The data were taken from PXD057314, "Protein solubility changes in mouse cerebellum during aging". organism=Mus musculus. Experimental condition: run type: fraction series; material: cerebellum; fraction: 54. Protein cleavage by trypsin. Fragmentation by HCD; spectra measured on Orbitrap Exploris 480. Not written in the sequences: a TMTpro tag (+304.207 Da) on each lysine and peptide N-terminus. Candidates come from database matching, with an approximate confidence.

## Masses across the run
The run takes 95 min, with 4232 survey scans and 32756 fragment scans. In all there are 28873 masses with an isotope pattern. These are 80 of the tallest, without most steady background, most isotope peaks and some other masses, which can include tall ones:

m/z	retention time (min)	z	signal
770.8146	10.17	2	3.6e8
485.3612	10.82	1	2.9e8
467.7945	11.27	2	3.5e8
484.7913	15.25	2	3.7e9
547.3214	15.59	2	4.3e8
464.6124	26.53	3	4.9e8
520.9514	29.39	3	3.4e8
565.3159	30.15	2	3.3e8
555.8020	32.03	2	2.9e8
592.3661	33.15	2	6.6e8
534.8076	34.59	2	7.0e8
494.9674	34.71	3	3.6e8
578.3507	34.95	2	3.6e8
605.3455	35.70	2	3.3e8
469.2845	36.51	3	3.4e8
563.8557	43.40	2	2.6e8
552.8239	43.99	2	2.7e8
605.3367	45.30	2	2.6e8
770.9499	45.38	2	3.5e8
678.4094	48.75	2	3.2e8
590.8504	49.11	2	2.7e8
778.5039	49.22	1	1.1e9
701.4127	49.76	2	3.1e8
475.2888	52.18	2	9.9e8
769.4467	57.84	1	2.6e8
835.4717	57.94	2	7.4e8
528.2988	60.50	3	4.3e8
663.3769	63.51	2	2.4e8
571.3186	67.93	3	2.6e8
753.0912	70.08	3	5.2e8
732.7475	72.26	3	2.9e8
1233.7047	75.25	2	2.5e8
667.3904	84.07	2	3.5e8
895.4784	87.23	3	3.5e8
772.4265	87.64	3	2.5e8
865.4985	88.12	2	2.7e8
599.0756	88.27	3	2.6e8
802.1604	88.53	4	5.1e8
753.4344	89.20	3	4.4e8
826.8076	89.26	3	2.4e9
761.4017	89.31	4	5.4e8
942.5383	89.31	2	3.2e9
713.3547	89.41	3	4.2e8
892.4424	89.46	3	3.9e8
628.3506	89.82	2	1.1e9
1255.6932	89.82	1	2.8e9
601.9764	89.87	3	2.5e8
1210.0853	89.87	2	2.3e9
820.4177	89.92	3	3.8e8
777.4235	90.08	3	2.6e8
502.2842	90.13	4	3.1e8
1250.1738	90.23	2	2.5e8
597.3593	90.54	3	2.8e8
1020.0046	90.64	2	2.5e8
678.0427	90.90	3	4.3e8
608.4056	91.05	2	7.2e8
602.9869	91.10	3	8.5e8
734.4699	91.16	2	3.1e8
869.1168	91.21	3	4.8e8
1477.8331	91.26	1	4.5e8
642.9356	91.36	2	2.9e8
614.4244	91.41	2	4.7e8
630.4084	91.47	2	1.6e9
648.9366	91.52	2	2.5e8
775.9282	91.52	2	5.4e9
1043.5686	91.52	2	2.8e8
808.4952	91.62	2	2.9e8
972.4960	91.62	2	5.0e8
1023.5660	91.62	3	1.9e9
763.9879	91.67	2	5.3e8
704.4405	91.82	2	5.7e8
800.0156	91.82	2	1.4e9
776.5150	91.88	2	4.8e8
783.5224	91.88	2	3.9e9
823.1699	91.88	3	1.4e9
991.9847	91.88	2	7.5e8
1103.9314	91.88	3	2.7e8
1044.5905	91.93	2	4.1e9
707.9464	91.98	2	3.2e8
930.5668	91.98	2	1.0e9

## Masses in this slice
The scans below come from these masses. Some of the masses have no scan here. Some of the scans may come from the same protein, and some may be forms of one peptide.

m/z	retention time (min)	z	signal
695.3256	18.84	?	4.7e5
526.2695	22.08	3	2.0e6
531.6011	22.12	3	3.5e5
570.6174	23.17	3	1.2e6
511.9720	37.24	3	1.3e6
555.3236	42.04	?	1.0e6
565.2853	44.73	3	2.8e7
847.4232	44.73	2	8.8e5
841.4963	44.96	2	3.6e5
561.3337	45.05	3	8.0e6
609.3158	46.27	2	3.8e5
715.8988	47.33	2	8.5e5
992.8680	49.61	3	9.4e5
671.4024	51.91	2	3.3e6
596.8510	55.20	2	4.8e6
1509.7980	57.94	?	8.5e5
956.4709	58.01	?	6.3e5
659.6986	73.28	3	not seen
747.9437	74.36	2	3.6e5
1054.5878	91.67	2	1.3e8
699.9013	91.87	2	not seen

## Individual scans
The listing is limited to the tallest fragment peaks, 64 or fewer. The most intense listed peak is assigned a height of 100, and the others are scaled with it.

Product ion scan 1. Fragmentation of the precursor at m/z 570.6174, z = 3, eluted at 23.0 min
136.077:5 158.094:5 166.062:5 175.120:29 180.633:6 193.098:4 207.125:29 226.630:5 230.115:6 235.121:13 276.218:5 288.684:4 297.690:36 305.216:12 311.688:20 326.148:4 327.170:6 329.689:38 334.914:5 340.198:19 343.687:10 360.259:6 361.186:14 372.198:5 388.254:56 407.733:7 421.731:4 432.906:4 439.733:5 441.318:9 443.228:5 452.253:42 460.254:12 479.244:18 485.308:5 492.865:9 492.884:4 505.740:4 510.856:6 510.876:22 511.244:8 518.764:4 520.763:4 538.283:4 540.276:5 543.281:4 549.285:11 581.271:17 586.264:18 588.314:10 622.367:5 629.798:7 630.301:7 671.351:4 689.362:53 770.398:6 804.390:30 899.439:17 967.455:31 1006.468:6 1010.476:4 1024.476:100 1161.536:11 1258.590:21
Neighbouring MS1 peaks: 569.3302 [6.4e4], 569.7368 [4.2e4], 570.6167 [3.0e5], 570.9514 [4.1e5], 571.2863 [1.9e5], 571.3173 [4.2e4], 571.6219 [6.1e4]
Fragment ions: 175.120 -> y1 | 361.186 -> y3 | 460.254 -> y4 | 588.314 -> y5 | 689.362 -> y6 | 804.390 -> y7 | 967.455 -> y8 | 1024.476 -> y9 | 1161.536 -> y10 | 581.271 -> y10 2+ | 1258.590 -> y11 | 629.798 -> y11 2+ | 452.253 -> b1 | 343.687 -> b3 2+ | 372.198 -> b4 2+ | 511.244 -> b6 2+ | 158.094 -> y1-NH3 | 443.228 -> y4-NH3 | 671.351 -> y6-H2O | 1006.468 -> y9-H2O | 485.308 -> b2-CH4SO | 622.367 -> b3-CH4SO | 549.285 -> prec-CH4SO 3+ | 207.125 -> internal-PH-CO | 230.115 -> internal-TQ | 235.121 -> internal-PH | 136.077 -> imm(Y) | 305.216 -> tag ion | 630.301 -> y11 2+ isotope
Hits: {"M(ox)PHGYDTQVGER": "confident, 99%"}
Protein: Iron-sulfur clusters transporter ABCB7, mitochondrial (Abcb7, Q61102)

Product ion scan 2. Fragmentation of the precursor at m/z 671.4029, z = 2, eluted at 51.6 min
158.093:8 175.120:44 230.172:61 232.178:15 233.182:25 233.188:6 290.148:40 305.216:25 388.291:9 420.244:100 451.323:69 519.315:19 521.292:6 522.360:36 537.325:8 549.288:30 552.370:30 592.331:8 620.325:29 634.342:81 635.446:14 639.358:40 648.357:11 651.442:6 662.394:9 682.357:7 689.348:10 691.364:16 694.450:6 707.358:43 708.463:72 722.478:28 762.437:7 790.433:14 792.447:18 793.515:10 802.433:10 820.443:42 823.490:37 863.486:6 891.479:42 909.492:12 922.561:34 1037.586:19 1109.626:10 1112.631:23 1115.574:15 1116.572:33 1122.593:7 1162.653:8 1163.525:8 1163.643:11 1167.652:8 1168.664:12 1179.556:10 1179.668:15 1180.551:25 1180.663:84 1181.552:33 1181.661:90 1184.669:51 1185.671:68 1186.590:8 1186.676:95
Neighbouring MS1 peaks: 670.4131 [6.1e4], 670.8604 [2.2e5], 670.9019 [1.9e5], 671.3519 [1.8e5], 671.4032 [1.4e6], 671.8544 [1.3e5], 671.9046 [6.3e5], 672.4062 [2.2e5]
Fragment ions: 451.323 -> y1 | 522.360 -> y2 | 635.446 -> y3 | 722.478 -> y4 | 793.515 -> y5 | 922.561 -> y6 | 420.244 -> b1 | 549.288 -> b2 | 620.325 -> b3 | 707.358 -> b4 | 820.443 -> b5 | 891.479 -> b6 | 689.348 -> b4-H2O | 802.433 -> b5-H2O | 521.292 -> a2 | 592.331 -> a3 | 792.447 -> a5 | 863.486 -> a6 | 662.394 -> prec-H2O 2+ | 305.216 -> tag ion
Hits: {"DEASLAK": "confident, 99%"}
Protein: Unconventional myosin-XVIIIa (Myo18a, Q9JMH9)

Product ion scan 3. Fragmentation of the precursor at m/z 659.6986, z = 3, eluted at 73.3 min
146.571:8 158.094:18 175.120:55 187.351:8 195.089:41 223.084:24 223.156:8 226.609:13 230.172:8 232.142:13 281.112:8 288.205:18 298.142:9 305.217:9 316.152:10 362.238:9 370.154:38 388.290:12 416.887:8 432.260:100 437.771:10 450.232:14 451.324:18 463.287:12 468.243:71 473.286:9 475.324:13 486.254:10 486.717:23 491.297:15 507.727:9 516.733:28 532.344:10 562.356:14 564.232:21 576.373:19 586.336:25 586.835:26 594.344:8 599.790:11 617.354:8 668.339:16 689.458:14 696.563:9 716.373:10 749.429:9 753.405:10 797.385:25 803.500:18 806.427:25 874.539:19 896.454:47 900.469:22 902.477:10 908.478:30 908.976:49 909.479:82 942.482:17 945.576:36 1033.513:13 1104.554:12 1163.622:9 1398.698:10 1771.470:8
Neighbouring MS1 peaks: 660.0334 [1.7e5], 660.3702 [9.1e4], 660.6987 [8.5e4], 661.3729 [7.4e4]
Fragment ions: 175.120 -> y1 | 232.142 -> y2 | 473.286 -> y4 | 716.373 -> y6 | 586.336 -> y10 2+ | 362.238 -> b1 | 463.287 -> b2 | 562.356 -> b3 | 806.427 -> b5 | 158.094 -> y1-NH3 | 942.482 -> y8-NH3 | 1398.698 -> y12-NH3 | 305.217 -> tag ion | 586.835 -> y10 2+ isotope
Hits: {"GTVEDVISRNEIQGR": "confident, 99%"}
Protein: NF-kappa-B-repressing factor (Nkrf, Q8BY02)
Probably co-isolated: GITINAAHVEYSTAAR (3+, m/z 660.03): 475.324 -> b2 | 576.373 -> b3 | 668.339 -> y6 | 689.458 -> b4 | 797.385 -> y7 | 803.500 -> b5 | 874.539 -> b6 | 896.454 -> y8 | 945.576 -> b7 | 1033.513 -> y9 | 1104.554 -> y10

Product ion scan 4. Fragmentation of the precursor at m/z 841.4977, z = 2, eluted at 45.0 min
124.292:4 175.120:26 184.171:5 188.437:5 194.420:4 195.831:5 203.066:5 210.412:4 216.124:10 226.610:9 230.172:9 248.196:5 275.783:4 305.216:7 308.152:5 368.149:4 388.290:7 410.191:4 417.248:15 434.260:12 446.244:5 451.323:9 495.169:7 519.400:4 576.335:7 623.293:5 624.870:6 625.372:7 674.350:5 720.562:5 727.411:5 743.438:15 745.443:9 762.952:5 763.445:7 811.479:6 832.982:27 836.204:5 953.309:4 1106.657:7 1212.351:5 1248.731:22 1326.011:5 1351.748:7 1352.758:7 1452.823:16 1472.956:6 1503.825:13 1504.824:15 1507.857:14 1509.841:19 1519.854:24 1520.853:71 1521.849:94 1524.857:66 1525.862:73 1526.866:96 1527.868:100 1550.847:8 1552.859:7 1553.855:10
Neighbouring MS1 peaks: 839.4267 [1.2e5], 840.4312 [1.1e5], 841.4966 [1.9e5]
Fragment ions: 175.120 -> y1 | 417.248 -> y3 | 674.350 -> y5 | 1106.657 -> y6 | 1248.731 -> y8 | 624.870 -> y8 2+ | 434.260 -> b1 | 576.335 -> b3 | 832.982 -> prec-NH3 2+ | 305.216 -> tag ion | 625.372 -> y8 2+ isotope
Hits: {"EAAKQELER": "probable, 95%"}
Protein: Intersectin-2 (Itsn2, Q9Z0R6)

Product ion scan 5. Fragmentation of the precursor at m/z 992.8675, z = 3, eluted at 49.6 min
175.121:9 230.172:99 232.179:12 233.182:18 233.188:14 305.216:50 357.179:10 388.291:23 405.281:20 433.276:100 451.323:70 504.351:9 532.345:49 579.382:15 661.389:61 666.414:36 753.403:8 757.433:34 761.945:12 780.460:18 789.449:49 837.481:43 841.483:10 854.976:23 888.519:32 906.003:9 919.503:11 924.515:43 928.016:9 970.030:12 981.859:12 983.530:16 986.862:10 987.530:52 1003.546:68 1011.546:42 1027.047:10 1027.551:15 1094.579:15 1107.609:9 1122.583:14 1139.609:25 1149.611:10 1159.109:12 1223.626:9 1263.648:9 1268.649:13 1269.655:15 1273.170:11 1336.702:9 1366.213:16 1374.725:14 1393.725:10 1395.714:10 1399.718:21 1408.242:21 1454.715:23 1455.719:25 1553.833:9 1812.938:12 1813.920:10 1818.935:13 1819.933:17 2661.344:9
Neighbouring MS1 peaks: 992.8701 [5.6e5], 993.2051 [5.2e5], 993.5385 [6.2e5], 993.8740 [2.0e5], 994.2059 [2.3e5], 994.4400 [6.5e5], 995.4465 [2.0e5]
Fragment ions: 451.323 -> y1 | 579.382 -> y2 | 666.414 -> y3 | 780.460 -> y4 | 837.481 -> y5 | 924.515 -> y6 | 1011.546 -> y7 | 1139.609 -> y8 | 1268.649 -> y9 | 1454.715 -> y11 | 987.530 -> y13 2+ | 1094.579 -> y15 2+ | 433.276 -> b1 | 532.345 -> b2 | 661.389 -> b3 | 789.449 -> b4 | 888.519 -> b5 | 1003.546 -> b6 | 761.945 -> b8 2+ | 854.976 -> b10 2+ | 919.503 -> b11 2+ | 983.530 -> b12 2+ | 1027.047 -> b13 2+ | 1263.648 -> b18 2+ | 1122.583 -> y8-NH3 | 1149.611 -> y16-H2O 2+ | 405.281 -> a1 | 504.351 -> a2 | 986.862 -> prec-H2O 3+ | 357.179 -> internal-VEQ | 305.216 -> tag ion | 1027.551 -> b13 2+ isotope | 1269.655 -> y9 isotope | 1455.719 -> y11 isotope
Hits: {"QVEQVDSKGEEQSSGNSQK": "confident, 99%"}
Protein: ATP-dependent DNA helicase Q1 (Recql, Q9Z129)

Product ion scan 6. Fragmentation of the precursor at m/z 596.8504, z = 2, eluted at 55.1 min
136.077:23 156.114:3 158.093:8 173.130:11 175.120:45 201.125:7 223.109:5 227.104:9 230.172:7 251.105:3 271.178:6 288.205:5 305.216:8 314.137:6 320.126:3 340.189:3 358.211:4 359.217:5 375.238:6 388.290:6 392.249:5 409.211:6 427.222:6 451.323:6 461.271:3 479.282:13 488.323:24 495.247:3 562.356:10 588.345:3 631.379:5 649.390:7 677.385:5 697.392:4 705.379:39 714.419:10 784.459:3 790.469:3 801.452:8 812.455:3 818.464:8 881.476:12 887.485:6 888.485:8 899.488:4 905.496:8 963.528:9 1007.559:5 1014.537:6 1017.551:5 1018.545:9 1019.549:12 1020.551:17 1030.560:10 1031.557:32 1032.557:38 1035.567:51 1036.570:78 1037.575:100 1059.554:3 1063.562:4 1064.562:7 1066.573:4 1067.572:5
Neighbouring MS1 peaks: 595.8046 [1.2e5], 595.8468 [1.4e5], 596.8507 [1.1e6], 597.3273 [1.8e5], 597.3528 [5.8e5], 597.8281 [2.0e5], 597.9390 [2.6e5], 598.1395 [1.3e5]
Fragment ions: 175.120 -> y1 | 288.205 -> y2 | 375.238 -> y3 | 488.323 -> y4 | 714.419 -> y6 | 801.452 -> y7 | 392.249 -> b1 | 479.282 -> b2 | 705.379 -> b4 | 818.464 -> b5 | 905.496 -> b6 | 158.093 -> y1-NH3 | 271.178 -> y2-NH3 | 358.211 -> y3-NH3 | 697.392 -> y6-NH3 | 461.271 -> b2-H2O | 887.485 -> b6-H2O | 677.385 -> a4 | 790.469 -> a5 | 314.137 -> internal-SPE | 340.189 -> internal-PEI | 427.222 -> internal-SPEI | 305.216 -> tag ion
Hits: {"SSPEISLR": "confident, 99%"}
Protein: Bridge-like lipid transfer protein family member 3B (Bltp3b, A2RSJ4)

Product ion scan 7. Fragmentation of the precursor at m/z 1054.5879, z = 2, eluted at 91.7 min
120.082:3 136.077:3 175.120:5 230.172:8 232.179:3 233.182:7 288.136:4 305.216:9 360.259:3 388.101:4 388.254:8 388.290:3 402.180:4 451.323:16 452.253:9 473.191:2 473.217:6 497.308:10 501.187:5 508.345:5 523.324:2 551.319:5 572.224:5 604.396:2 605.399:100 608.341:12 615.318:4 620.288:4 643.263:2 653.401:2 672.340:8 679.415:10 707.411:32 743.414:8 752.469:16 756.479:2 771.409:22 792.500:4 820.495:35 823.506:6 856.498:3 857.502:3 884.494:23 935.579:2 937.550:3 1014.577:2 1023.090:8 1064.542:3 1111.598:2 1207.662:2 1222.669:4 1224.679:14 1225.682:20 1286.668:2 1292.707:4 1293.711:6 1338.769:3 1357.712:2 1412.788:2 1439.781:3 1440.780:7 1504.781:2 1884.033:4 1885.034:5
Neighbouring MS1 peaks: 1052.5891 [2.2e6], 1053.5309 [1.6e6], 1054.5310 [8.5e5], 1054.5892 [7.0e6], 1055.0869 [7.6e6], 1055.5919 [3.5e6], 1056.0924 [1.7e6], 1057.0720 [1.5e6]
Fragment ions: 451.323 -> y1 | 508.345 -> y2 | 752.469 -> y4 | 1224.679 -> y8 | 771.409 -> b5 | 884.494 -> b6 | 604.396 -> y3-NH3 | 1207.662 -> y8-NH3 | 743.414 -> a5 | 856.498 -> a6 | 305.216 -> tag ion | 857.502 -> a6 isotope | 1225.682 -> y8 isotope
Hits: {"HGSANINDRSMLGK": "probable, 90%"}
Protein: phospholipase D (Pld1, F6WKY8)

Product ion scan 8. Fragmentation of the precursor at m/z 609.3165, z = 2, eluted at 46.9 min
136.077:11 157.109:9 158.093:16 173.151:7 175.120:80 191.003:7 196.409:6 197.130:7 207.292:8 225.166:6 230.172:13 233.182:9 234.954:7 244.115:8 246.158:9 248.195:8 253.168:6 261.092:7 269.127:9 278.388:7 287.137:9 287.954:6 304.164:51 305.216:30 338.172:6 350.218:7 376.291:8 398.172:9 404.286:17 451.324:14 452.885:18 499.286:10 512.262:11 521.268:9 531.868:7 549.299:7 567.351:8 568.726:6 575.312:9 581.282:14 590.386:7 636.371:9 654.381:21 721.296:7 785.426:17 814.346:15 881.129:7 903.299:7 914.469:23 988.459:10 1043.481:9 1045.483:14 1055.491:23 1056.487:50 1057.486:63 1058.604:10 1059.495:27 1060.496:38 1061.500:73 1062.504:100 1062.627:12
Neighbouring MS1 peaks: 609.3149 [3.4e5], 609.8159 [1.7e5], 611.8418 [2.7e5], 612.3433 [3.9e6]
Fragment ions: 175.120 -> y1 | 304.164 -> y2 | 814.346 -> y6 | 404.286 -> b1 | 567.351 -> b2 | 654.381 -> b3 | 785.426 -> b4 | 914.469 -> b5 | 157.109 -> y1-H2O | 158.093 -> y1-NH3 | 287.137 -> y2-NH3 | 636.371 -> b3-H2O | 376.291 -> a1 | 136.077 -> imm(Y) | 305.216 -> tag ion
Hits: {"VYSMEER": "confident, 99%"}
Protein: Mitofusin-1 (Mfn1, Q811U4)

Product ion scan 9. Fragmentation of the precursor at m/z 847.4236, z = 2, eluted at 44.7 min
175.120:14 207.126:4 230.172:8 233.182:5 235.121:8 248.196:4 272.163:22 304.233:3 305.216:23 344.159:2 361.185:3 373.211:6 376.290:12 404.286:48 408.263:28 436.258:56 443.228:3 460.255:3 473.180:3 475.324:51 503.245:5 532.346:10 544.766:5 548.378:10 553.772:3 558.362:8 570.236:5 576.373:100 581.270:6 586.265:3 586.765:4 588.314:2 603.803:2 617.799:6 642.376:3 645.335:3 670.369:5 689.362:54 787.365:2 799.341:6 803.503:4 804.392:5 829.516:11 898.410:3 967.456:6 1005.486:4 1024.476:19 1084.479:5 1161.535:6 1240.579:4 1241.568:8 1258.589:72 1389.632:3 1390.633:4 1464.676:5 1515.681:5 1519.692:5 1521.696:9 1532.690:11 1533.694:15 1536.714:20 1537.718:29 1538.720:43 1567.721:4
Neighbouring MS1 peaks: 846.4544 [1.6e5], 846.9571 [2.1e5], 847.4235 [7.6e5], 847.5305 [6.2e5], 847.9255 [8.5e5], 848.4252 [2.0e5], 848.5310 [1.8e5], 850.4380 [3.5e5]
Against scan 1, the neutral mass is about 16.00 Da lighter. Shared peaks include that scan's y5, y6, y7, y8, y9, y10, y10 2+ and y11. Shifted by that mass, divided by the ion's charge: that scan's b1 to 436.258, b6 2+ to 503.245.
Fragment ions: 175.120 -> y1 | 361.185 -> y3 | 460.255 -> y4 | 588.314 -> y5 | 689.362 -> y6 | 804.392 -> y7 | 967.456 -> y8 | 1024.476 -> y9 | 1161.535 -> y10 | 581.270 -> y10 2+ | 1258.589 -> y11 | 436.258 -> b1 | 670.369 -> b3 | 1005.486 -> b6 | 503.245 -> b6 2+ | 553.772 -> b7 2+ | 617.799 -> b8 2+ | 344.159 -> y3-NH3 | 443.228 -> y4-NH3 | 787.365 -> y7-NH3 | 1240.579 -> y11-H2O | 1241.568 -> y11-NH3 | 544.766 -> b7-H2O 2+ | 408.263 -> a1 | 642.376 -> a3 | 473.180 -> internal-HGYD | 570.236 -> internal-PHGYD | 305.216 -> tag ion
Hits: {"MPHGYDTQVGER": "confident, 99%"}
Protein: Iron-sulfur clusters transporter ABCB7, mitochondrial (Abcb7, Q61102)

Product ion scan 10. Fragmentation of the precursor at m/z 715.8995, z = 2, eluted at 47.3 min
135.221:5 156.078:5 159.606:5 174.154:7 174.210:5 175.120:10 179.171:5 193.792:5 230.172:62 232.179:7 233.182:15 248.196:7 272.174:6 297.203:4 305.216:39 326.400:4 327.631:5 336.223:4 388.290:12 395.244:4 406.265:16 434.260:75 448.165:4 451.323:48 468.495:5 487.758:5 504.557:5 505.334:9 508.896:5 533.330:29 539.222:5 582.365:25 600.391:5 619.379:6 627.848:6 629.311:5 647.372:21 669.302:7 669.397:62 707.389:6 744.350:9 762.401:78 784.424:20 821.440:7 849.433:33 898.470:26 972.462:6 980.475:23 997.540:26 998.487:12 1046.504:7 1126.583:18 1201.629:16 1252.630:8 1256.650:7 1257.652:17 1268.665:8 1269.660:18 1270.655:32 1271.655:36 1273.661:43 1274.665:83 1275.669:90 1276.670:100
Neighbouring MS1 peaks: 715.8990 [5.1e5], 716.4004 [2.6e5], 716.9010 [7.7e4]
Fragment ions: 451.323 -> y1 | 582.365 -> y2 | 669.397 -> y3 | 784.424 -> y4 | 898.470 -> y5 | 997.540 -> y6 | 434.260 -> b1 | 533.330 -> b2 | 647.372 -> b3 | 762.401 -> b4 | 849.433 -> b5 | 980.475 -> b6 | 406.265 -> a1 | 505.334 -> a2 | 619.379 -> a3 | 821.440 -> a5 | 707.389 -> prec-NH3 2+ | 305.216 -> tag ion
Hits: {"EVNDSMK": "confident, 99%"}
Protein: Exportin-7 (Xpo7, Q9EPK7)

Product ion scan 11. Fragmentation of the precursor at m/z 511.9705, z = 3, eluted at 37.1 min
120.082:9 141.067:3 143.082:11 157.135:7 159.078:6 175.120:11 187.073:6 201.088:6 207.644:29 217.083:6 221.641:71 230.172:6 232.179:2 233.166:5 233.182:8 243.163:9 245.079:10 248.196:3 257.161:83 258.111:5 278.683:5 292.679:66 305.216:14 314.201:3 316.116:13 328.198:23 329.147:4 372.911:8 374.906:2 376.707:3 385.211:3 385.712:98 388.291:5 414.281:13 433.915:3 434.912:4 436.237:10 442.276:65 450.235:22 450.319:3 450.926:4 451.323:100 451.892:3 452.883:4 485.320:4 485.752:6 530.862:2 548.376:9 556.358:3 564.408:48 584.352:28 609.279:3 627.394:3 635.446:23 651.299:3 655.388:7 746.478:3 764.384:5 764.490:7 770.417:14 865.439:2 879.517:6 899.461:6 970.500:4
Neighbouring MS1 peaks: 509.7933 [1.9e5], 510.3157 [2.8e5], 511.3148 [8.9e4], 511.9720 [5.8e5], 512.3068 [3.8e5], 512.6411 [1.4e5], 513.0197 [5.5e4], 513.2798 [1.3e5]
Fragment ions: 451.323 -> y1 | 564.408 -> y2 | 635.446 -> y3 | 764.490 -> y4 | 879.517 -> y5 | 442.276 -> b1 | 221.641 -> b1 2+ | 257.161 -> b2 2+ | 584.352 -> b3 | 292.679 -> b3 2+ | 655.388 -> b4 | 328.198 -> b4 2+ | 770.417 -> b5 | 385.712 -> b5 2+ | 899.461 -> b6 | 450.235 -> b6 2+ | 970.500 -> b7 | 485.752 -> b7 2+ | 746.478 -> y4-H2O | 376.707 -> b5-H2O 2+ | 414.281 -> a1 | 485.320 -> a2 | 556.358 -> a3 | 627.394 -> a4 | 143.082 -> internal-AA | 159.078 -> internal-AD-CO | 187.073 -> internal-AD | 201.088 -> internal-EA | 217.083 -> internal-DE-CO | 245.079 -> internal-DE | 258.111 -> internal-AAD | 316.116 -> internal-ADE | 329.147 -> internal-AAAD | 305.216 -> tag ion
Hits: {"HAAADEALK": "confident, 99%"}
Protein: NF-kappa-B-repressing factor (Nkrf, Q8BY02)

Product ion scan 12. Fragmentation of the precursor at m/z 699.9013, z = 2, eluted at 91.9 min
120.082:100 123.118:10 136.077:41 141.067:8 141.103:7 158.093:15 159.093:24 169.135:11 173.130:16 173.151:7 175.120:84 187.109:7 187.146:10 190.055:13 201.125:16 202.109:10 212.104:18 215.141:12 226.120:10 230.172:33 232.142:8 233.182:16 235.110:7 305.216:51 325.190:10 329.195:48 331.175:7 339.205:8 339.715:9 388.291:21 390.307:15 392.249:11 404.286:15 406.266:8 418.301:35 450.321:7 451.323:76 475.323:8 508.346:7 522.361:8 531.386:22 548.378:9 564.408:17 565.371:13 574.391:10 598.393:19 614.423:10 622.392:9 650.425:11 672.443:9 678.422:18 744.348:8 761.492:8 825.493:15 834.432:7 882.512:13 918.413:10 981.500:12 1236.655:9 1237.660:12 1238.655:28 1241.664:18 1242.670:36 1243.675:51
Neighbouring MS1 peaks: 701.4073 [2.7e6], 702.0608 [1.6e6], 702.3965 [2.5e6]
Fragment ions: 175.120 -> y1 | 232.142 -> y2 | 834.432 -> y7 | 981.500 -> y8 | 418.301 -> b1 | 565.371 -> b2 | 622.392 -> b3 | 882.512 -> b5 | 158.093 -> y1-NH3 | 390.307 -> a1 | 120.082 -> imm(F) | 136.077 -> imm(Y) | 159.093 -> imm(W) | 305.216 -> tag ion
Hits: {"LFGPYVWGR": "confident, 99%"}
Protein: Aminopeptidase B (Rnpep, Q8VCT3)

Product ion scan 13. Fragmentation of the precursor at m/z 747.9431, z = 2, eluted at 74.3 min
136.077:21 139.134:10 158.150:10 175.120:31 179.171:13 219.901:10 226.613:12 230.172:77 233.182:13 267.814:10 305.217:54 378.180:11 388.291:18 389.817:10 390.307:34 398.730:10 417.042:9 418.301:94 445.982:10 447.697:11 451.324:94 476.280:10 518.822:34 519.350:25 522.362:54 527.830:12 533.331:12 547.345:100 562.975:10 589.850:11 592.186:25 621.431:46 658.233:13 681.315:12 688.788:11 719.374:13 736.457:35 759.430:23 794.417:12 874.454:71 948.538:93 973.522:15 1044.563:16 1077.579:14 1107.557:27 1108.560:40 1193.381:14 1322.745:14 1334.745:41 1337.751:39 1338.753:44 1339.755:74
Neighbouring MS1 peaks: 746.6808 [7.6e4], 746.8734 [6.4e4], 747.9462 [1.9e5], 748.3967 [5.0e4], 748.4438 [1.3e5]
Fragment ions: 451.324 -> y1 | 522.362 -> y2 | 621.431 -> y3 | 736.457 -> y4 | 948.538 -> y6 | 1077.579 -> y7 | 418.301 -> b1 | 547.345 -> b2 | 759.430 -> b4 | 874.454 -> b5 | 973.522 -> b6 | 1044.563 -> b7 | 390.307 -> a1 | 519.350 -> a2 | 305.217 -> tag ion
Hits: {"LEPDDVAK": "confident, 99%"}
Protein: Transport and Golgi organization protein 6 homolog (Tango6, Q8C3S2)

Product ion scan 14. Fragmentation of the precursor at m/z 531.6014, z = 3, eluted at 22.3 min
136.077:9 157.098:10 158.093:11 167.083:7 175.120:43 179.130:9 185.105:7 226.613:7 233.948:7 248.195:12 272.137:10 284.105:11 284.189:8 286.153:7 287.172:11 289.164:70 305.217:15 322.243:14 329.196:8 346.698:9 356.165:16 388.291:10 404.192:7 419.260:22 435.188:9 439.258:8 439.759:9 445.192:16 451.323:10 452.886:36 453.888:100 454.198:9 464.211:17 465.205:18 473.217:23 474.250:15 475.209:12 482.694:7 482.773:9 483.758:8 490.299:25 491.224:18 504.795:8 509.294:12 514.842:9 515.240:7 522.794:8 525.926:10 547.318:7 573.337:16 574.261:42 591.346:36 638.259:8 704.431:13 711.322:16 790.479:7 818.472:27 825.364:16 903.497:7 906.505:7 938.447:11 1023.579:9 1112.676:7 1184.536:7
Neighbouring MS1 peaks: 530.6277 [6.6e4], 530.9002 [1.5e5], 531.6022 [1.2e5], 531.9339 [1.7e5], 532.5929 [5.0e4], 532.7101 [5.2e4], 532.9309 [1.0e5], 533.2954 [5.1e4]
Fragment ions: 175.120 -> y1 | 289.164 -> y2 | 404.192 -> y3 | 491.224 -> y4 | 638.259 -> y5 | 419.260 -> b1 | 490.299 -> b2 | 591.346 -> b3 | 704.431 -> b4 | 818.472 -> b5 | 158.093 -> y1-NH3 | 272.137 -> y2-NH3 | 473.217 -> y4-H2O | 574.261 -> y5-CH4SO | 711.322 -> y6-CH4SO | 825.364 -> y7-CH4SO | 938.447 -> y8-CH4SO | 573.337 -> b3-H2O | 790.479 -> a5 | 525.926 -> prec-NH3 3+ | 305.217 -> tag ion
Hits: {"NATLNHM(ox)SDNR": "confident, 99%"}
Protein: Bridge-like lipid transfer protein family member 3B (Bltp3b, A2RSJ4)

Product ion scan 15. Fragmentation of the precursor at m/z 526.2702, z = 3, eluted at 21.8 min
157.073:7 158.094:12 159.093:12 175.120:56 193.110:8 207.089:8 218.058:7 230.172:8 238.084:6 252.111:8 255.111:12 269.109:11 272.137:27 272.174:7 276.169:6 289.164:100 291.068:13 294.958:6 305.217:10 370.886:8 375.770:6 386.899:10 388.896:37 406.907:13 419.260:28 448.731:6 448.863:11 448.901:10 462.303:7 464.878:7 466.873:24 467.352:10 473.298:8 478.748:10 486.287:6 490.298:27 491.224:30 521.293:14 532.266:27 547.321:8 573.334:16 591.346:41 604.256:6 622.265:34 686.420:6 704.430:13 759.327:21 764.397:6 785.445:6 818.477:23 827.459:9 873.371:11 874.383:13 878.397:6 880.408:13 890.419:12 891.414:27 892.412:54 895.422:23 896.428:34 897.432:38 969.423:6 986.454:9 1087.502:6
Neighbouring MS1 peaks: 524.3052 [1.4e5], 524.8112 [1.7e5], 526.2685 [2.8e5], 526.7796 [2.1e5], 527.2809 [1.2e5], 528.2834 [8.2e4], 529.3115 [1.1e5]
Against scan 14, the neutral mass is about 15.99 Da lighter. Shared peaks include that scan's b1, b2, b3, b4, b5, y1, y2 and y4. Moved by the same mass: that scan's y5 to 622.265.
Fragment ions: 175.120 -> y1 | 289.164 -> y2 | 491.224 -> y4 | 622.265 -> y5 | 759.327 -> y6 | 873.371 -> y7 | 986.454 -> y8 | 1087.502 -> y9 | 419.260 -> b1 | 490.298 -> b2 | 591.346 -> b3 | 704.430 -> b4 | 818.477 -> b5 | 158.094 -> y1-NH3 | 272.137 -> y2-NH3 | 604.256 -> y5-H2O | 969.423 -> y8-NH3 | 573.334 -> b3-H2O | 686.420 -> b4-H2O | 462.303 -> a2 | 252.111 -> internal-NH | 269.109 -> internal-HM | 305.217 -> tag ion
Hits: {"NATLNHMSDNR": "confident, 99%"}
Protein: Bridge-like lipid transfer protein family member 3B (Bltp3b, A2RSJ4)

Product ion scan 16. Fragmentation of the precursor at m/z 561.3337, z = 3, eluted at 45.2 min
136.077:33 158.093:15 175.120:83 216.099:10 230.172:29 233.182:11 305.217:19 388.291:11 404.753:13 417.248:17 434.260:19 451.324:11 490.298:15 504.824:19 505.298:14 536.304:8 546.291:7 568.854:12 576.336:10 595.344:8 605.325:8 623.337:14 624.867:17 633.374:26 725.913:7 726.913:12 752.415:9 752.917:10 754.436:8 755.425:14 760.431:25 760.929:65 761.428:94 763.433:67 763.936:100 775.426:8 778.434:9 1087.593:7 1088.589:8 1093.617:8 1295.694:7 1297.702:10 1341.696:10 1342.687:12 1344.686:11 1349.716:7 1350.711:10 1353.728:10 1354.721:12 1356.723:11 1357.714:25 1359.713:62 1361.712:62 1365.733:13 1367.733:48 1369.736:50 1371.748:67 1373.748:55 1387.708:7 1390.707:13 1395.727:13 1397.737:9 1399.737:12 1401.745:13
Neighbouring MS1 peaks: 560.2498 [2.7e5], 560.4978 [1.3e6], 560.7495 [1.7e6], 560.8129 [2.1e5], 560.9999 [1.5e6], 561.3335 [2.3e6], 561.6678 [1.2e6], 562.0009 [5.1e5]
Same neutral mass as scan 4, in a different charge state and at about the same time. The peaks in common include that scan's b1, b3, y1, y3 and y8 2+.
Fragment ions: 175.120 -> y1 | 417.248 -> y3 | 546.291 -> y4 | 624.867 -> y8 2+ | 434.260 -> b1 | 505.298 -> b2 | 576.336 -> b3 | 504.824 -> b4 2+ | 568.854 -> b5 2+ | 633.374 -> b6 2+ | 754.436 -> b8 2+ | 158.093 -> y1-NH3 | 305.217 -> tag ion
Hits: {"EAAKQELER": "confident, 99%"}
Protein: Intersectin-2 (Itsn2, Q9Z0R6)

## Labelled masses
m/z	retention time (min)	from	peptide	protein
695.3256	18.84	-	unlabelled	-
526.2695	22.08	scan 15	NATLNHMSDNR	Bltp3b
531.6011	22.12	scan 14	NATLNHM(ox)SDNR	Bltp3b
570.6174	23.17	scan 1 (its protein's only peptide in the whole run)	M(ox)PHGYDTQVGER	Abcb7 (rests on one peptide)
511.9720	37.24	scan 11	HAAADEALK	Nkrf
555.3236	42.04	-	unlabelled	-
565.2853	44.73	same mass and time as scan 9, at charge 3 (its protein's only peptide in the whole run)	MPHGYDTQVGER	Abcb7 (rests on one peptide)
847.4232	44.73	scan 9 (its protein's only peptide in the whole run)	MPHGYDTQVGER	Abcb7 (rests on one peptide)
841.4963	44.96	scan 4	EAAKQELER	Itsn2
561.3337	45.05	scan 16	EAAKQELER	Itsn2
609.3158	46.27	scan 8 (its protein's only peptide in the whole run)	VYSMEER	Mfn1 (rests on one peptide)
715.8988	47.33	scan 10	EVNDSMK	Xpo7
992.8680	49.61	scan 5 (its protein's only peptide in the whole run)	QVEQVDSKGEEQSSGNSQK	Recql (rests on one peptide)
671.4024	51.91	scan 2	DEASLAK	Myo18a
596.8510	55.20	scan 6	SSPEISLR	Bltp3b
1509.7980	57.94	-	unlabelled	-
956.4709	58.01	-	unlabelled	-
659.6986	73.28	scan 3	GTVEDVISRNEIQGR	Nkrf
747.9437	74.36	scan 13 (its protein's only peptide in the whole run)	LEPDDVAK	Tango6 (rests on one peptide)
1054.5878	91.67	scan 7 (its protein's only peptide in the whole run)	HGSANINDRSMLGK	Pld1 (rests on one peptide)
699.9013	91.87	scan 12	LFGPYVWGR	Rnpep

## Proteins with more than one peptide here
- Scans 3 and 11: 2 peptides of NF-kappa-B-repressing factor (Nkrf, Q8BY02). These scans cover residues 399-407 and 525-539 of its 690 residues.
- Scans 6, 14 and 15: 2 peptides of Bridge-like lipid transfer protein family member 3B (Bltp3b, A2RSJ4). These scans cover residues 921-931 and 1249-1256 of its 1457 residues.